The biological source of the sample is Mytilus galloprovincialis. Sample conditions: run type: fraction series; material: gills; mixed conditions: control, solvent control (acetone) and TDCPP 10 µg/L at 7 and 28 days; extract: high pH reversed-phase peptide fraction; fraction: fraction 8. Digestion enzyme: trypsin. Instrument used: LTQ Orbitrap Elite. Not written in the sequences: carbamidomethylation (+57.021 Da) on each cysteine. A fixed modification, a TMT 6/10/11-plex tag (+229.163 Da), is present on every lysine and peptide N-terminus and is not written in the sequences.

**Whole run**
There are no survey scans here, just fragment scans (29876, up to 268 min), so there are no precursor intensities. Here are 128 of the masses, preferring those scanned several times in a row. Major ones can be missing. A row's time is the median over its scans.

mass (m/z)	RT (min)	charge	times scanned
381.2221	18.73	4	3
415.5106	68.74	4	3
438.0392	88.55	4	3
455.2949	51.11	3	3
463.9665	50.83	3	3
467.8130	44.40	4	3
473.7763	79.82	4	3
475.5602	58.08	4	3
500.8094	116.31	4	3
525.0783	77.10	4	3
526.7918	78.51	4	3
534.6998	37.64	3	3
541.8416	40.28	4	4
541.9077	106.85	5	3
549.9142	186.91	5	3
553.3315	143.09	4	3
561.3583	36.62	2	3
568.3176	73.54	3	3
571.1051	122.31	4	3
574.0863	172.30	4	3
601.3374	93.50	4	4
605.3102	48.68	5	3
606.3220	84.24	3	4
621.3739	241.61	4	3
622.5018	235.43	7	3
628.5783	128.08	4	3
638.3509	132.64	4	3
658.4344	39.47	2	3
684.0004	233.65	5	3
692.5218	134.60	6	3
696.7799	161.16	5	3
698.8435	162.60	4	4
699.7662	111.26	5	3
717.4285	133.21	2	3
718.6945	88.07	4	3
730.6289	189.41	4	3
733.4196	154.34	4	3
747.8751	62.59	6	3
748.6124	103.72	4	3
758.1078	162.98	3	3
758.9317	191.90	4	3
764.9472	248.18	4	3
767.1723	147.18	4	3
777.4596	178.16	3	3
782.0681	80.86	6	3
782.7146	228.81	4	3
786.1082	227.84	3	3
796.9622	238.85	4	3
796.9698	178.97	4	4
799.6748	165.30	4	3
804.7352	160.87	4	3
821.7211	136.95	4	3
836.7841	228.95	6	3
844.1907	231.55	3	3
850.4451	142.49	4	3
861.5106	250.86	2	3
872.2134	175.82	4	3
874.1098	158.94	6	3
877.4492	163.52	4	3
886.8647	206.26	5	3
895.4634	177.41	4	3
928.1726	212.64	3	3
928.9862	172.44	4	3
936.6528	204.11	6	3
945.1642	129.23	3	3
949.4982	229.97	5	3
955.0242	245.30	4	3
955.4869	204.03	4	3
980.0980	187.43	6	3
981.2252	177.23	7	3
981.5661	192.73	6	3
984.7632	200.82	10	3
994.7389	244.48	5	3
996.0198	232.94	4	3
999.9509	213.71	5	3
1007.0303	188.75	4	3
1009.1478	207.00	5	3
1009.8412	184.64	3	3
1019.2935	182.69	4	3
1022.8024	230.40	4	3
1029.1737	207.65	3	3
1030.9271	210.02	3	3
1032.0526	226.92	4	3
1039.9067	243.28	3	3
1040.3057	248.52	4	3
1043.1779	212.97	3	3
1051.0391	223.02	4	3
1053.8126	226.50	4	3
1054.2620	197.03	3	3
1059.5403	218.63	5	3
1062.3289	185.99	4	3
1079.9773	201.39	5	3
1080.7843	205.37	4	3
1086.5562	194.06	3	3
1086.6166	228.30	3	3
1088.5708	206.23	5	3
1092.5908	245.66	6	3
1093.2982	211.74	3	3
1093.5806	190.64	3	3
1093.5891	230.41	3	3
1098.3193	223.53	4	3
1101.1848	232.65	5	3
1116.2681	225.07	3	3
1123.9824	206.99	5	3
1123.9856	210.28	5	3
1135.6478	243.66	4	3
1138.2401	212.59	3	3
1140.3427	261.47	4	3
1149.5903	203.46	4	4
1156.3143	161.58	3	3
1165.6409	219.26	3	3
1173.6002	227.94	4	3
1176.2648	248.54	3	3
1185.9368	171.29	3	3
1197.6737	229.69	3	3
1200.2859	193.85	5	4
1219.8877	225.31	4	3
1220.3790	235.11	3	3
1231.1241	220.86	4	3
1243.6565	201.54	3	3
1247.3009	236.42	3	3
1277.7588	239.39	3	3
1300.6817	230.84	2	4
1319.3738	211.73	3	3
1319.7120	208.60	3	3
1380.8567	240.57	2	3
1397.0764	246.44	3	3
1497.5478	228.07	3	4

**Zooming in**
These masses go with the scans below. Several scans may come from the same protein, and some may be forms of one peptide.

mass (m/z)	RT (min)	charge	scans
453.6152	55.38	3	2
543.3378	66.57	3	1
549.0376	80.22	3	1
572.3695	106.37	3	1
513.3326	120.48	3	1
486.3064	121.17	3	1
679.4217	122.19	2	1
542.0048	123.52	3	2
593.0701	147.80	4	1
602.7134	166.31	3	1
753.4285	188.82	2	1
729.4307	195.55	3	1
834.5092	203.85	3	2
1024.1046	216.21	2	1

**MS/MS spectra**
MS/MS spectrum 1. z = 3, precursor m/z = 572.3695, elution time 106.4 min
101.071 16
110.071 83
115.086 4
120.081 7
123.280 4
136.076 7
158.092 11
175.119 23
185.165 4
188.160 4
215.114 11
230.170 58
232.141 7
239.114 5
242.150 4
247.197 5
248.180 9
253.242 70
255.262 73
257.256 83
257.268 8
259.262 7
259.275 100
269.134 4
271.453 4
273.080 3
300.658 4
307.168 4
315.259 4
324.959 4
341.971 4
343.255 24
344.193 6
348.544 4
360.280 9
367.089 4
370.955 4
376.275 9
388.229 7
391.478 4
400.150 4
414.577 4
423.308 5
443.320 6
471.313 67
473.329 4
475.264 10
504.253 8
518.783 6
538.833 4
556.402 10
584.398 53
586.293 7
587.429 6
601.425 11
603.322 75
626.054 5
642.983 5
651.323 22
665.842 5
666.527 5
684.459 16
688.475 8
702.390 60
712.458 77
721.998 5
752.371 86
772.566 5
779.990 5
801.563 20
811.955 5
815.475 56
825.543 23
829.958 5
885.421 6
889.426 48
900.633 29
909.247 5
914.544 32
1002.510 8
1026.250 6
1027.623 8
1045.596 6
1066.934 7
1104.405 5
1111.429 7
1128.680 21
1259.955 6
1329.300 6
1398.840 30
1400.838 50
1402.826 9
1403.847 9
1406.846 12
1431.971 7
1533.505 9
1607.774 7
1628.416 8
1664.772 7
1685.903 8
Possible peptides:
- KTLVLVGASGVGR: 99%
Protein: MAGUK p55 subfamily member 6 (MGAL_10B005294, A0A8B6DCW7)
What each peak is: 175.12 = y1 | 232.14 = y2 | 388.23 = y4 | 475.26 = y5 | 603.32 = y7 | 702.39 = y8 | 815.48 = y9 | 914.54 = y10 | 1027.62 = y11 | 1128.68 = y12 | 587.43 = b1 | 688.48 = b2 | 801.56 = b3 | 900.63 = b4 | 158.09 = y1-NH3 | 215.11 = y2-NH3 | 586.29 = y7-NH3 | 230.17 = whole tag
Probably mixed in: LQLQIHTFNQSR/3 at m/z 571.99, with 471.31 = b2 | 504.25 = y4 | 584.40 = b3 | 651.32 = y5 | 712.46 = b4 | 752.37 = y6 | 825.54 = b5 | 889.43 = y7 | 1002.51 = y8

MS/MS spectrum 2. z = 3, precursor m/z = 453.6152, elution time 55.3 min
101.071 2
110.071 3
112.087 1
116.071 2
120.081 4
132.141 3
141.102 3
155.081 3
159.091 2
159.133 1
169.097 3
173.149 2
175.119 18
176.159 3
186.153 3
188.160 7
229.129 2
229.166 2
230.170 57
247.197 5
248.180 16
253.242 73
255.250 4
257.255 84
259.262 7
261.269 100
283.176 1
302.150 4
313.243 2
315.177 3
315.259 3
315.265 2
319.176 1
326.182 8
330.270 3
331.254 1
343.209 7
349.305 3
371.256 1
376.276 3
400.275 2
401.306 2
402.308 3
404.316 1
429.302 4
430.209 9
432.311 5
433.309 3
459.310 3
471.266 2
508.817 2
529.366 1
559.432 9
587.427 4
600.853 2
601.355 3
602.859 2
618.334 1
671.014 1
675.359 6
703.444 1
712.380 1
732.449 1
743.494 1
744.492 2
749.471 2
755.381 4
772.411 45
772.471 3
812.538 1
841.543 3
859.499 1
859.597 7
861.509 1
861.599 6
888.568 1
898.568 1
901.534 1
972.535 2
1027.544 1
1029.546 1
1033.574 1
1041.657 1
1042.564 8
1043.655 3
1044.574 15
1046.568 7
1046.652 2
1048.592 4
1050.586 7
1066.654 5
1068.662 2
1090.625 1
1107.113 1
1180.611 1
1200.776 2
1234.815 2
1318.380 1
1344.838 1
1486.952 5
Possible peptides:
- KPGFQPAR: 99%
Protein: Cilia- and flagella-associated protein 91 (MGAL_10B051576, A0A8B6EW69)
What each peak is: 175.12 = y1 | 343.21 = y3 | 471.27 = y4 | 618.33 = y5 | 675.36 = y6 | 772.41 = y7 | 587.43 = b1 | 371.26 = b3++ | 888.57 = b4 | 508.82 = b5++ | 229.13 = y2-NH3 | 326.18 = y3-NH3 | 755.38 = y7-NH3 | 559.43 = a1 | 101.07 = immonium Q | 112.09 = immonium R-NH3 | 120.08 = immonium F | 230.17 = whole tag

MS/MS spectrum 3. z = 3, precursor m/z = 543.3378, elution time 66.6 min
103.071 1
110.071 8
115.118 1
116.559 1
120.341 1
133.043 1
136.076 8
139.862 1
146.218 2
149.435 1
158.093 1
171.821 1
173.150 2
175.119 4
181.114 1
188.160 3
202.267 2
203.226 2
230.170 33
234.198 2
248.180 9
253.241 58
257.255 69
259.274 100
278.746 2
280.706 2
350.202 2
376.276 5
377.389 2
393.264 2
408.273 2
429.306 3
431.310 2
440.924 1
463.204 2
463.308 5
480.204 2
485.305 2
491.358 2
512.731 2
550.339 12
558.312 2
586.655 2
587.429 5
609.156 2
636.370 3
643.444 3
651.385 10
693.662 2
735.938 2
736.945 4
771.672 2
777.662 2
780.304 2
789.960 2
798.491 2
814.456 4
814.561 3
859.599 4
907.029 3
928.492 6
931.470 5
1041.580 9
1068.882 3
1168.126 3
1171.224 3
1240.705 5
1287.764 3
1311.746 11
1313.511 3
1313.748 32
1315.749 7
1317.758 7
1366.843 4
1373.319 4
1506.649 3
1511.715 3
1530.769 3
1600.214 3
Possible peptides:
- KINYTSSK: 90%
Protein: MAGUK p55 subfamily member 6 (MGAL_10B005294, A0A8B6DCW7)
What each peak is: 376.28 = y1 | 463.31 = y2 | 550.34 = y3 | 651.39 = y4 | 814.46 = y5 | 928.49 = y6 | 1041.58 = y7 | 587.43 = b1 | 814.56 = b3 | 136.08 = immonium Y | 230.17 = whole tag

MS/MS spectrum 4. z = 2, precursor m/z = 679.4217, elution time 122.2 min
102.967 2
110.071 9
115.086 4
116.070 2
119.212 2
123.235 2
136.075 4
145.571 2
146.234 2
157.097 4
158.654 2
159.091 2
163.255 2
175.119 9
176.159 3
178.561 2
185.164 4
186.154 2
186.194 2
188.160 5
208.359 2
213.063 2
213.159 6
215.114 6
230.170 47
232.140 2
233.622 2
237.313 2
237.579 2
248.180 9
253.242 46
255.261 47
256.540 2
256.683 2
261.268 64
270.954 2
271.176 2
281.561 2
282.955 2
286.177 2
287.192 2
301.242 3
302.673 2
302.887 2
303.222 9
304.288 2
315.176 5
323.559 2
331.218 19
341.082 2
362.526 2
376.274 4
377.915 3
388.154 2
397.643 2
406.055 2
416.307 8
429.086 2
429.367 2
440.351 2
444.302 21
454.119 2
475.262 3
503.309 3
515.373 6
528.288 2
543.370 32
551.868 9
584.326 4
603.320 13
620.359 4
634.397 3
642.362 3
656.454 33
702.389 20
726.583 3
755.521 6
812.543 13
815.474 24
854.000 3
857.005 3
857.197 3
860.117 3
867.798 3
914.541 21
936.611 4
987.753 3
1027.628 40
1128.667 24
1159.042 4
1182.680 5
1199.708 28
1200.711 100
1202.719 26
Compared with scan 1, this peptide measures about 357.26 Da lighter. Recurring here: that scan's y1, y2, y5, y7, y8, y9 and y10. Moved by the same mass: that scan's b2 to 331.22 (b1 here), b3 to 444.30 (b2 here), b4 to 543.37 (b3 here).
Possible peptides:
- TLVLVGASGVGR: 99%
Protein: MAGUK p55 subfamily member 6 (MGAL_10B005294, A0A8B6DCW7)
What each peak is: 175.12 = y1 | 232.14 = y2 | 475.26 = y5 | 603.32 = y7 | 702.39 = y8 | 815.47 = y9 | 914.54 = y10 | 331.22 = b1 | 444.30 = b2 | 543.37 = b3 | 656.45 = b4 | 755.52 = b5 | 812.54 = b6 | 1027.63 = b9 | 215.11 = y2-NH3 | 528.29 = y6-H2O | 303.22 = a1 | 416.31 = a2 | 515.37 = a3 | 230.17 = whole tag

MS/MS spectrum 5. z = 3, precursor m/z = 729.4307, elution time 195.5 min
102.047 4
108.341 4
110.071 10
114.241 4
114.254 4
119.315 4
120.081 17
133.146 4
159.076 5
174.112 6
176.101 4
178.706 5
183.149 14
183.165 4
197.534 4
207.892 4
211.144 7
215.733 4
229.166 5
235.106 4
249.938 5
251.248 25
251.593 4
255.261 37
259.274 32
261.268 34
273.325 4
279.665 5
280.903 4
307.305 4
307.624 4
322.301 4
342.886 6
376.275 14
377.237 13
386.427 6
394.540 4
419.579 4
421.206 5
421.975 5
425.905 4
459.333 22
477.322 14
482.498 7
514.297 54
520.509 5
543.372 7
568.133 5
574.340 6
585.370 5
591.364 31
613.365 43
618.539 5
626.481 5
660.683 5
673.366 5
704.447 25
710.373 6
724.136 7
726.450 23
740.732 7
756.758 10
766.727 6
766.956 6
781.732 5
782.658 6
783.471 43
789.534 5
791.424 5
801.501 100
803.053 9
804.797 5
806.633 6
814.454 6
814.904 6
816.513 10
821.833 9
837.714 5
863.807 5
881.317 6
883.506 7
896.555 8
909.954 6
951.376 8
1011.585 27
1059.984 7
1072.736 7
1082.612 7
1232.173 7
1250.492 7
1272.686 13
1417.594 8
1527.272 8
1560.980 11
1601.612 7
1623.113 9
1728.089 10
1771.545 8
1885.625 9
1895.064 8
Possible peptides:
- FHVLGIDFNIPLNTK: 99%
Protein: Transglutaminase 1 (MGAL_10B082882, A0A8B6EMR0)
What each peak is: 376.28 = y1 | 477.32 = y2 | 591.36 = y3 | 704.45 = y4 | 801.50 = y5 | 377.24 = b1 | 514.30 = b2 | 613.37 = b3 | 726.45 = b4 | 783.47 = b5 | 896.56 = b6 | 1011.59 = b7 | 1272.69 = b9 | 574.34 = y3-NH3 | 585.37 = a3 | 183.15 = IP-CO internal | 211.14 = IP internal | 110.07 = immonium H | 120.08 = immonium F

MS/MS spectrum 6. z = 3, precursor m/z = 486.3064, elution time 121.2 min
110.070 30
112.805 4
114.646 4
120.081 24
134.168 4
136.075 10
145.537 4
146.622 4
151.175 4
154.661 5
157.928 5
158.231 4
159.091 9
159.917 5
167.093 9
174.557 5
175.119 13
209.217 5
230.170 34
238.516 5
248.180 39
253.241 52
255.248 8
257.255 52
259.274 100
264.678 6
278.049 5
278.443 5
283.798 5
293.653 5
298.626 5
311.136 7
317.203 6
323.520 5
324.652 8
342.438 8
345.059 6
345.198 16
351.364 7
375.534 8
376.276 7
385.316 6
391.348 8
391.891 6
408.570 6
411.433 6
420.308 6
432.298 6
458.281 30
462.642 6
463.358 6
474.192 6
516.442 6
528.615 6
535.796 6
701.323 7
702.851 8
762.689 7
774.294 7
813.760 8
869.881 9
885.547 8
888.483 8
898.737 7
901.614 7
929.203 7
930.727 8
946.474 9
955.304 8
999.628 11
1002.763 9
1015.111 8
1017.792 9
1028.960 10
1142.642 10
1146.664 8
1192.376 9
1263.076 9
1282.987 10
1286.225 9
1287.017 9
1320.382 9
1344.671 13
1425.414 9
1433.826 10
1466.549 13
Possible peptides: no confident match

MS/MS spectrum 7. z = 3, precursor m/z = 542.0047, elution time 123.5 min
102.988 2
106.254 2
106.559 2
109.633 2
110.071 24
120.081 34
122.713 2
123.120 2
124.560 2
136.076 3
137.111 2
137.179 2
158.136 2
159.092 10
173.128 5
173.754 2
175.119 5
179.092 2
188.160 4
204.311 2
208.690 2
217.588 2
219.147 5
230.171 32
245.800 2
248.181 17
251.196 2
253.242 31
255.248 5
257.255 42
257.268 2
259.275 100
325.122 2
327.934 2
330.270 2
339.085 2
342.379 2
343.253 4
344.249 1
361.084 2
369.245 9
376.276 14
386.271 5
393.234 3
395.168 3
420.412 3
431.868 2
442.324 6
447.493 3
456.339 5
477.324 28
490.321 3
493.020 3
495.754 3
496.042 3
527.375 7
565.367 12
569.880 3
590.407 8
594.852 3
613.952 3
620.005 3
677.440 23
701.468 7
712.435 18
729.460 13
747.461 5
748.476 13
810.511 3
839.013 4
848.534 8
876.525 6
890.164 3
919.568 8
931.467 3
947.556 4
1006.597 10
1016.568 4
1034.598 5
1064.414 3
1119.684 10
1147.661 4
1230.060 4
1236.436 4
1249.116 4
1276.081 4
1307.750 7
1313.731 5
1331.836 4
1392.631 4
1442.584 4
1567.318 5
Possible peptides:
- RPVFFASLTK: 99%
Protein: C1q domain-containing protein (MGAL_10B022696, A0A8B6BM86)
What each peak is: 376.28 = y1 | 477.32 = y2 | 590.41 = y3 | 677.44 = y4 | 748.48 = y5 | 386.27 = b1 | 729.46 = b4 | 876.53 = b5 | 1034.60 = b7 | 565.37 = b3-NH3 | 712.44 = b4-NH3 | 701.47 = a4 | 848.53 = a5 | 1006.60 = a7 | 120.08 = immonium F | 230.17 = whole tag

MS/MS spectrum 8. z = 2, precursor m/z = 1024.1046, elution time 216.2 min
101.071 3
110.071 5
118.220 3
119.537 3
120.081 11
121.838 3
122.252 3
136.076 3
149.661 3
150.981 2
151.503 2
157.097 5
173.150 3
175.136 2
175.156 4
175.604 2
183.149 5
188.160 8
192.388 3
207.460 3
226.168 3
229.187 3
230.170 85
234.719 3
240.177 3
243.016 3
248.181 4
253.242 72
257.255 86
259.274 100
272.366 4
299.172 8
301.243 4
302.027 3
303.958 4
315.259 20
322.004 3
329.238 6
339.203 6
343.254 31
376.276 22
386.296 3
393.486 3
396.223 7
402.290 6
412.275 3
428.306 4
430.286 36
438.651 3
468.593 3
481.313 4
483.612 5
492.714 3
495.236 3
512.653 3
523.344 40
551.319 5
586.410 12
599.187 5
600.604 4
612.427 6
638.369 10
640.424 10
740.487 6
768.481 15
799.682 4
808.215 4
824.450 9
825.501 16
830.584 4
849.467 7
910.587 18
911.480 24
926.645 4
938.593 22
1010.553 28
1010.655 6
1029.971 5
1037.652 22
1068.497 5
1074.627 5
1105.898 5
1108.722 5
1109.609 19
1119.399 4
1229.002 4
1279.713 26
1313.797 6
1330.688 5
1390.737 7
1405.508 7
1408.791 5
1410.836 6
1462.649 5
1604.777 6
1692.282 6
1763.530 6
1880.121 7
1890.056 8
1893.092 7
Possible peptides:
- LSPLQGIVVSWDFK: 99%
Protein: Solute carrier family 3 (Neutral and basic amino acid transporter), member 1 (MGAL_10B058189, A0A8B6GU17)
What each peak is: 376.28 = y1 | 523.34 = y2 | 638.37 = y3 | 824.45 = y4 | 911.48 = y5 | 1010.55 = y6 | 1109.61 = y7 | 1279.71 = y9 | 343.25 = b1 | 430.29 = b2 | 640.42 = b4 | 768.48 = b5 | 825.50 = b6 | 938.59 = b7 | 1037.65 = b8 | 412.28 = b2-H2O | 315.26 = a1 | 402.29 = a2 | 612.43 = a4 | 740.49 = a5 | 910.59 = a7 | 299.17 = LQG internal | 339.20 = PLQ internal | 396.22 = PLQG internal | 101.07 = immonium Q | 120.08 = immonium F | 230.17 = whole tag

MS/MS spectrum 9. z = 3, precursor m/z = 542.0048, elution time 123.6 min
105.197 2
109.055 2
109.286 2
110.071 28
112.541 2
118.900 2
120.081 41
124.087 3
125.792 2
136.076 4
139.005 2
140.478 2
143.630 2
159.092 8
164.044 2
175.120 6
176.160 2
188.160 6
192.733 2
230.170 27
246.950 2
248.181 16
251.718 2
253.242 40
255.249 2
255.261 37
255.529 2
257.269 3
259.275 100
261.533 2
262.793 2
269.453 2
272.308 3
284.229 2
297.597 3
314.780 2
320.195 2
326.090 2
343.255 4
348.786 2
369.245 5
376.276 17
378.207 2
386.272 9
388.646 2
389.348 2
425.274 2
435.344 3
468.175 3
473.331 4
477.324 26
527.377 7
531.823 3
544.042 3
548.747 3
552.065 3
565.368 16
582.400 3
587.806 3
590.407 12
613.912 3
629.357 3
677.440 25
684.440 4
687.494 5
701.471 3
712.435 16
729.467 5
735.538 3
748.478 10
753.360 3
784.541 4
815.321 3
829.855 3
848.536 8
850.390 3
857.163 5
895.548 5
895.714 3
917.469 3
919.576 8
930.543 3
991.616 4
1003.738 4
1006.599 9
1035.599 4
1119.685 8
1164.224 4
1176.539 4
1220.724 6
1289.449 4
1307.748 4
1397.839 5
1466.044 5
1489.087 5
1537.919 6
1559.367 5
The same precursor as scan 7 and at about the same time. Recurring here: scan 7's b1, b4, y1, y2, y3, y4 and y5.
Possible peptides:
- RPVFFASLTK: 99%
Protein: C1q domain-containing protein (MGAL_10B022696, A0A8B6BM86)
What each peak is: 376.28 = y1 | 477.32 = y2 | 590.41 = y3 | 677.44 = y4 | 748.48 = y5 | 895.55 = y6 | 386.27 = b1 | 582.40 = b3 | 729.47 = b4 | 1220.72 = y9-H2O | 565.37 = b3-NH3 | 712.44 = b4-NH3 | 930.54 = b6-NH3 | 701.47 = a4 | 120.08 = immonium F | 230.17 = whole tag

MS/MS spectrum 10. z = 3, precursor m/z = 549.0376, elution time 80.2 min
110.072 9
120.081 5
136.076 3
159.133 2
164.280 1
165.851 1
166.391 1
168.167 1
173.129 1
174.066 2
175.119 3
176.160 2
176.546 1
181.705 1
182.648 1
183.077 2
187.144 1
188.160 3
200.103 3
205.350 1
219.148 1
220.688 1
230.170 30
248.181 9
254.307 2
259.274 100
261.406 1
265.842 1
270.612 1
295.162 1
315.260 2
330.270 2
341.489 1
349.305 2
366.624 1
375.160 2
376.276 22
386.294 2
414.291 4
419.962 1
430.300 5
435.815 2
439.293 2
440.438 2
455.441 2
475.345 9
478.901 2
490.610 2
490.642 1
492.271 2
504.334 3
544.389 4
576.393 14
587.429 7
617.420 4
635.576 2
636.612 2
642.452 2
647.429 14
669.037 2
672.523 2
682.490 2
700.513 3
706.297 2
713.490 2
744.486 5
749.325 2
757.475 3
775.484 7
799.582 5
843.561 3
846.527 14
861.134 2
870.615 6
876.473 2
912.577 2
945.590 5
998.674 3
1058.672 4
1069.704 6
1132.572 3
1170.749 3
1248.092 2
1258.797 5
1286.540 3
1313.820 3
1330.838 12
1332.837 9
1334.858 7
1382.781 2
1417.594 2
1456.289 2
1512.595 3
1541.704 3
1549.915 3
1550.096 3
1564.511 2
Possible peptides:
- KLVAQATVK: 75%
What each peak is: 376.28 = y1 | 475.35 = y2 | 576.39 = y3 | 647.43 = y4 | 775.48 = y5 | 846.53 = y6 | 945.59 = y7 | 1058.67 = y8 | 587.43 = b1 | 700.51 = b2 | 799.58 = b3 | 870.62 = b4 | 435.82 = b4++ | 998.67 = b5 | 1069.70 = b6 | 1170.75 = b7 | 757.48 = y5-H2O | 672.52 = a2 | 230.17 = whole tag

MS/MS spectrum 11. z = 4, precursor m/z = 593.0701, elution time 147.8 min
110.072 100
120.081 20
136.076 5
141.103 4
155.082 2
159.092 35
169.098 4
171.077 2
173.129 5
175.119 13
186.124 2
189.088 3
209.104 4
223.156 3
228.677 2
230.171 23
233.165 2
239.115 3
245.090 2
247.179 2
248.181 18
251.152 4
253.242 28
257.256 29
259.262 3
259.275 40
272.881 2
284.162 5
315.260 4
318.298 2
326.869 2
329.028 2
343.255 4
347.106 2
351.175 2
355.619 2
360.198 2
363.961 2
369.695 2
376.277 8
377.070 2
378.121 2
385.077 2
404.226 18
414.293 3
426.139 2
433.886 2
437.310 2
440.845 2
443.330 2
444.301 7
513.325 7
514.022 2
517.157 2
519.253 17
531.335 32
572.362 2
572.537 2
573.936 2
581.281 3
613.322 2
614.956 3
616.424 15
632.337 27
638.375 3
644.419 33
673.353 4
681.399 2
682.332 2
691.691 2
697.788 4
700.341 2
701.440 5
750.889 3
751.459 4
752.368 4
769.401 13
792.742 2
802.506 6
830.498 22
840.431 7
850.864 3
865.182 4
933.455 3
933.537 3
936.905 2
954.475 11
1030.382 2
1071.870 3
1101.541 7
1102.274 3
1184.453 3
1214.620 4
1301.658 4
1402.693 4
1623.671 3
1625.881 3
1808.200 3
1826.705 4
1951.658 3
Possible peptides:
- ITSLWHTSLFNAHIDTQR: 99%
Protein: LDLR chaperone MESD (MGAL_10B049479, A0A8B6DAX4)
What each peak is: 175.12 = y1 | 404.23 = y3 | 519.25 = y4 | 632.34 = y5 | 769.40 = y6 | 840.43 = y7 | 954.48 = y8 | 1101.54 = y9 | 1214.62 = y10 | 1301.66 = y11 | 1402.69 = y12 | 343.26 = b1 | 444.30 = b2 | 531.34 = b3 | 644.42 = b4 | 830.50 = b5 | 752.37 = y6-NH3 | 513.33 = b3-H2O | 315.26 = a1 | 616.42 = a4 | 802.51 = a5 | 171.08 = TS-H2O internal | 189.09 = TS internal | 209.10 = AH internal | 223.16 = HI-CO internal | 239.12 = HT internal | 251.15 = HI internal | 110.07 = immonium H | 120.08 = immonium F | 159.09 = immonium W | 230.17 = whole tag

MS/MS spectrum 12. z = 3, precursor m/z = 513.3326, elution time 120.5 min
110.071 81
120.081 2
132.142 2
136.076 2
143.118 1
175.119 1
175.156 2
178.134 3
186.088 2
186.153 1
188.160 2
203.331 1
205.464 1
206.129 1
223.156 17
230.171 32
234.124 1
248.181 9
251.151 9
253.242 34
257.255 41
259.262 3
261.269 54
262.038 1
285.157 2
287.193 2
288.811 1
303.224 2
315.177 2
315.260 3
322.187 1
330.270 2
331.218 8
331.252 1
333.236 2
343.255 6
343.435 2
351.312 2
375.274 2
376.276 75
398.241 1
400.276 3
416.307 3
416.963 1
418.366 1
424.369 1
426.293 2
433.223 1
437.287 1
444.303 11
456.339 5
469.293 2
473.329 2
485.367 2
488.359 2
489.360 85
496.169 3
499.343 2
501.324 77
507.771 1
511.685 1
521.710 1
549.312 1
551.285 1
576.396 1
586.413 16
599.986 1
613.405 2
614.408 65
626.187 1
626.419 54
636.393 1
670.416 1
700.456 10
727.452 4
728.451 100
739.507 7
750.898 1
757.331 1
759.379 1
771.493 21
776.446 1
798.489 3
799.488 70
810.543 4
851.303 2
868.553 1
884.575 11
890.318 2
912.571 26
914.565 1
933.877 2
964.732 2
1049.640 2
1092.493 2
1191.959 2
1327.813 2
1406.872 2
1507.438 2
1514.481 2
Possible peptides:
- TLGINALHIK: 99%
Protein: Small subunit ribosomal protein S14e (MGAL_10B035440, A0A8B6EGQ2)
What each peak is: 376.28 = y1 | 489.36 = y2 | 626.42 = y3 | 739.51 = y4 | 810.54 = y5 | 331.22 = b1 | 444.30 = b2 | 501.32 = b3 | 614.41 = b4 | 728.45 = b5 | 799.49 = b6 | 912.57 = b7 | 1049.64 = b8 | 426.29 = b2-H2O | 303.22 = a1 | 416.31 = a2 | 473.33 = a3 | 586.41 = a4 | 700.46 = a5 | 771.49 = a6 | 884.58 = a7 | 186.09 = NA internal | 223.16 = LH-CO internal | 251.15 = LH internal | 285.16 = GIN internal | 322.19 = ALH internal | 398.24 = LGIN internal | 110.07 = immonium H | 230.17 = whole tag

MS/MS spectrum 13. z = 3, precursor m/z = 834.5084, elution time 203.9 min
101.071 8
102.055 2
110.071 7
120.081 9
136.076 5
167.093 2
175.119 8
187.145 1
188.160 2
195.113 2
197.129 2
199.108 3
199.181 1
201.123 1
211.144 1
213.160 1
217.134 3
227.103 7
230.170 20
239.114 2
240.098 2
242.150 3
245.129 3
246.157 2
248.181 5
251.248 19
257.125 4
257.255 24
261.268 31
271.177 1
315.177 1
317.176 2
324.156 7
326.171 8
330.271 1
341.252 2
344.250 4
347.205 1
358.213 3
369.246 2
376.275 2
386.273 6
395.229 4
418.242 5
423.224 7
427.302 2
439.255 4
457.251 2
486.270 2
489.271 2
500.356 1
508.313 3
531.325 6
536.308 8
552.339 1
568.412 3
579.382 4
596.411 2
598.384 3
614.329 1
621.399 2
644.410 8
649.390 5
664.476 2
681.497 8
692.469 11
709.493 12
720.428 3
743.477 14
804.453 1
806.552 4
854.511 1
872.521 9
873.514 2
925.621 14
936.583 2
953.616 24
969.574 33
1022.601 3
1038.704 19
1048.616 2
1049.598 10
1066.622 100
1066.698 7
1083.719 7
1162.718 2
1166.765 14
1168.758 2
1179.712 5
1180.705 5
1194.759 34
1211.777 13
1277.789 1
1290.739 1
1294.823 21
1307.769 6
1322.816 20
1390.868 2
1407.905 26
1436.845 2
Possible peptides:
- RPIIPFLQQIPPEVLLATAR: 99%
Protein: Cilia- and flagella-associated protein 91 (MGAL_10B051576, A0A8B6EW69)
What each peak is: 175.12 = y1 | 246.16 = y2 | 347.21 = y3 | 418.24 = y4 | 531.33 = y5 | 644.41 = y6 | 743.48 = y7 | 872.52 = y8 | 969.57 = y9 | 1066.62 = y10 | 1179.71 = y11 | 1307.77 = y12 | 386.27 = b1 | 596.41 = b3 | 709.49 = b4 | 806.55 = b5 | 953.62 = b6 | 1066.70 = b7 | 1194.76 = b8 | 1322.82 = b9 | 854.51 = y8-H2O | 1048.62 = y10-H2O | 1049.60 = y10-NH3 | 1290.74 = y12-NH3 | 579.38 = b3-NH3 | 692.47 = b4-NH3 | 936.58 = b6-NH3 | 568.41 = a3 | 681.50 = a4 | 925.62 = a6 | 1038.70 = a7 | 1166.77 = a8 | 1294.82 = a9 | 195.11 = PP internal | 199.11 = PE-CO internal | 211.14 = PI internal | 213.16 = VL internal | 217.13 = PF-CO internal | 227.10 = PE internal | 242.15 = LQ internal | 245.13 = PF internal | 257.13 = QQ internal | 324.16 = PPE internal | 326.17 = PEV internal | 358.21 = IPF internal | 423.22 = PPEV internal | 439.26 = PEVL internal | 486.27 = PFLQ internal | 536.31 = PPEVL internal | 552.34 = PEVLL internal | 614.33 = PFLQQ internal | 649.39 = PPEVLL internal | 101.07 = immonium Q | 102.06 = immonium E | 120.08 = immonium F | 230.17 = whole tag | 1180.71 = y11 M+1

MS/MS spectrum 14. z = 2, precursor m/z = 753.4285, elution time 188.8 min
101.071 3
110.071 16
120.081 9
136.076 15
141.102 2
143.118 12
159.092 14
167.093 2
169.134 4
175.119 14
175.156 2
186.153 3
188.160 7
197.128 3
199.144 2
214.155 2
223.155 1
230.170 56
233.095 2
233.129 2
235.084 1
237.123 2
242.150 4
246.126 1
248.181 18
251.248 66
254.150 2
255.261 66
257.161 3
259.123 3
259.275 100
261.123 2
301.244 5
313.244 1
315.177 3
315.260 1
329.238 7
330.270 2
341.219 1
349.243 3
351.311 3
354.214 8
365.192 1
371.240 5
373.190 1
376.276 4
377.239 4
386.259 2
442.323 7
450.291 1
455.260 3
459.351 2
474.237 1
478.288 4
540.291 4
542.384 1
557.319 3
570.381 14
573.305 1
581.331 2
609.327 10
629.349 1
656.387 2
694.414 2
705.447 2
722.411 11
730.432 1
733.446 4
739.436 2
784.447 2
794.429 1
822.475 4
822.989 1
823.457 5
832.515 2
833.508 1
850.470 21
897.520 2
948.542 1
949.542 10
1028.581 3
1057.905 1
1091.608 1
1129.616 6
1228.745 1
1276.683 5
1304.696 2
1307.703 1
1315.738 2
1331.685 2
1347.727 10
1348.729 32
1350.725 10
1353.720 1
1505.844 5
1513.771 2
Possible peptides:
- FTMLQVWPVR: 99%
Protein: H(+)-transporting two-sector ATPase (MGAL_10B024598, A0A8B6EUI4)
What each peak is: 175.12 = y1 | 371.24 = y3 | 557.32 = y4 | 656.39 = y5 | 784.45 = y6 | 1028.58 = y8 | 1129.62 = y9 | 377.24 = b1 | 478.29 = b2 | 609.33 = b3 | 722.41 = b4 | 850.47 = b5 | 949.54 = b6 | 257.16 = y2-NH3 | 354.21 = y3-NH3 | 540.29 = y4-NH3 | 349.24 = a1 | 450.29 = a2 | 581.33 = a3 | 694.41 = a4 | 822.48 = a5 | 1505.84 = precursor | 341.22 = LQV internal | 373.19 = MLQ internal | 474.24 = TMLQ internal | 101.07 = immonium Q | 120.08 = immonium F | 159.09 = immonium W | 230.17 = whole tag

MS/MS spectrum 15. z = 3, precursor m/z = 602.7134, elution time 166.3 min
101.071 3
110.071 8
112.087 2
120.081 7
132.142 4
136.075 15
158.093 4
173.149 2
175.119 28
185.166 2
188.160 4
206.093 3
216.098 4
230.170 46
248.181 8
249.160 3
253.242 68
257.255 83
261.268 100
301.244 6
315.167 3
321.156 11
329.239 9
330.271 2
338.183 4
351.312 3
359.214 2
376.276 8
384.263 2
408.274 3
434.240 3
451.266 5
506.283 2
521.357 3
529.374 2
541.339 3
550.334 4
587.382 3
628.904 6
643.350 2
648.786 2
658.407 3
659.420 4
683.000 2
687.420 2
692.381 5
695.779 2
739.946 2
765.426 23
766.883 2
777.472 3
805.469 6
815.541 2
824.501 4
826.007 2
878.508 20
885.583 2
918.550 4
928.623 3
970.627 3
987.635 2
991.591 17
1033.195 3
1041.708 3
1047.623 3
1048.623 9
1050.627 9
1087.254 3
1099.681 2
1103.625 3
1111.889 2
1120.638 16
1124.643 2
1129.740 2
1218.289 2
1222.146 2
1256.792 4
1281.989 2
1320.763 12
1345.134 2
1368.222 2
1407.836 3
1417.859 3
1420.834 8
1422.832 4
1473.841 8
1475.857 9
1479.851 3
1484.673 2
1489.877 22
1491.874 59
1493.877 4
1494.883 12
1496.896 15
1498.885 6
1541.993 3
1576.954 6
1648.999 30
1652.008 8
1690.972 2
Possible peptides:
- VKELLSQVLYR: 99%
Protein: Signal recognition particle subunit SRP72 (MGAL_10B069153, A0A8B6EM39)
What each peak is: 175.12 = y1 | 338.18 = y2 | 451.27 = y3 | 550.33 = y4 | 765.43 = y6 | 878.51 = y7 | 991.59 = y8 | 1120.64 = y9 | 329.24 = b1 | 815.54 = b3 | 408.27 = b3++ | 928.62 = b4 | 1041.71 = b5 | 521.36 = b5++ | 1256.79 = b7 | 628.90 = b7++ | 158.09 = y1-NH3 | 321.16 = y2-NH3 | 434.24 = y3-NH3 | 301.24 = a1 | 315.17 = SQV internal | 101.07 = immonium Q | 112.09 = immonium R-NH3 | 136.08 = immonium Y | 230.17 = whole tag

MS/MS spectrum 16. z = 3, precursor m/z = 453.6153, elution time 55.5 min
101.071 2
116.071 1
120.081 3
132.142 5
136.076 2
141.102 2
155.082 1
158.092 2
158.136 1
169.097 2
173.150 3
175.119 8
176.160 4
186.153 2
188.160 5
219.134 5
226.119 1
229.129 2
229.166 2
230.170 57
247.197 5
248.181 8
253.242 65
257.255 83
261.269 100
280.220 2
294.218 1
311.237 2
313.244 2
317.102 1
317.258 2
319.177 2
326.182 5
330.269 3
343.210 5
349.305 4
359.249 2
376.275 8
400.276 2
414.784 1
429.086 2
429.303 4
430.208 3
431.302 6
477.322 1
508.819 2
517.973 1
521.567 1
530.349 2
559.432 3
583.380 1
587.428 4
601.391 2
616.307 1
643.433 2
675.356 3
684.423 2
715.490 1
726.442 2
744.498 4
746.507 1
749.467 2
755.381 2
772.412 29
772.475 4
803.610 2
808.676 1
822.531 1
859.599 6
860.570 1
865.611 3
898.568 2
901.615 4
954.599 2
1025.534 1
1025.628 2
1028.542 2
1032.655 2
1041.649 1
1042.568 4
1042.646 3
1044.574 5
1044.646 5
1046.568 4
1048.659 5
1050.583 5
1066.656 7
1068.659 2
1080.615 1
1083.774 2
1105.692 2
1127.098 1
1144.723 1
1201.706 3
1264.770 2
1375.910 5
Same precursor as scan 2 and at about the same time. Recurring here: that scan's b1, b5++, y1, y3, y6 and y7.
Possible peptides:
- KPGFQPAR: 90%
Protein: Cilia- and flagella-associated protein 91 (MGAL_10B051576, A0A8B6EW69)
What each peak is: 175.12 = y1 | 343.21 = y3 | 675.36 = y6 | 772.41 = y7 | 587.43 = b1 | 294.22 = b1++ | 508.82 = b5++ | 158.09 = y1-NH3 | 229.13 = y2-NH3 | 326.18 = y3-NH3 | 755.38 = y7-NH3 | 559.43 = a1 | 101.07 = immonium Q | 120.08 = immonium F | 230.17 = whole tag

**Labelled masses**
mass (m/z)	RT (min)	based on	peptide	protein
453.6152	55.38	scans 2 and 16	KPGFQPAR	Cilia- and flagella-associated protein 91 (A0A8B6EW69)
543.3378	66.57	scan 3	KINYTSSK	MAGUK p55 subfamily member 6 (A0A8B6DCW7)
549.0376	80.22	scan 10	KLVAQATVK (uncertain)	-
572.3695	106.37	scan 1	KTLVLVGASGVGR	MAGUK p55 subfamily member 6 (A0A8B6DCW7)
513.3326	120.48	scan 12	TLGINALHIK	Small subunit ribosomal protein S14e (A0A8B6EGQ2)
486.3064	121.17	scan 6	unknown	-
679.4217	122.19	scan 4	TLVLVGASGVGR	MAGUK p55 subfamily member 6 (A0A8B6DCW7)
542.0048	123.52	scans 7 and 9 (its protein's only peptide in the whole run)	RPVFFASLTK	C1q domain-containing protein (A0A8B6BM86) (rests on one peptide)
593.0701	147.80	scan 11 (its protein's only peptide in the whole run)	ITSLWHTSLFNAHIDTQR	LDLR chaperone MESD (A0A8B6DAX4) (rests on one peptide)
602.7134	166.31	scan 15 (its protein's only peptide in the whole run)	VKELLSQVLYR	Signal recognition particle subunit SRP72 (A0A8B6EM39) (rests on one peptide)
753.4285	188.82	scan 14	FTMLQVWPVR	H(+)-transporting two-sector ATPase (A0A8B6EUI4)
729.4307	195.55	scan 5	FHVLGIDFNIPLNTK	Transglutaminase 1 (A0A8B6EMR0)
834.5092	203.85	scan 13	RPIIPFLQQIPPEVLLATAR	Cilia- and flagella-associated protein 91 (A0A8B6EW69)
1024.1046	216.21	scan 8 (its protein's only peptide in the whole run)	LSPLQGIVVSWDFK	Solute carrier family 3 (Neutral and basic amino acid transporter), member 1 (A0A8B6GU17) (rests on one peptide)

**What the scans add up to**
- Scans 1, 3 and 4: 3 peptides of MAGUK p55 subfamily member 6 (MGAL_10B005294, A0A8B6DCW7). These scans cover residues 327-334 and 358-370 of its 569 residues.
- Scans 2, 13 and 16: 2 peptides of Cilia- and flagella-associated protein 91 (MGAL_10B051576, A0A8B6EW69). These scans cover residues 10-17 and 132-151 of its 735 residues.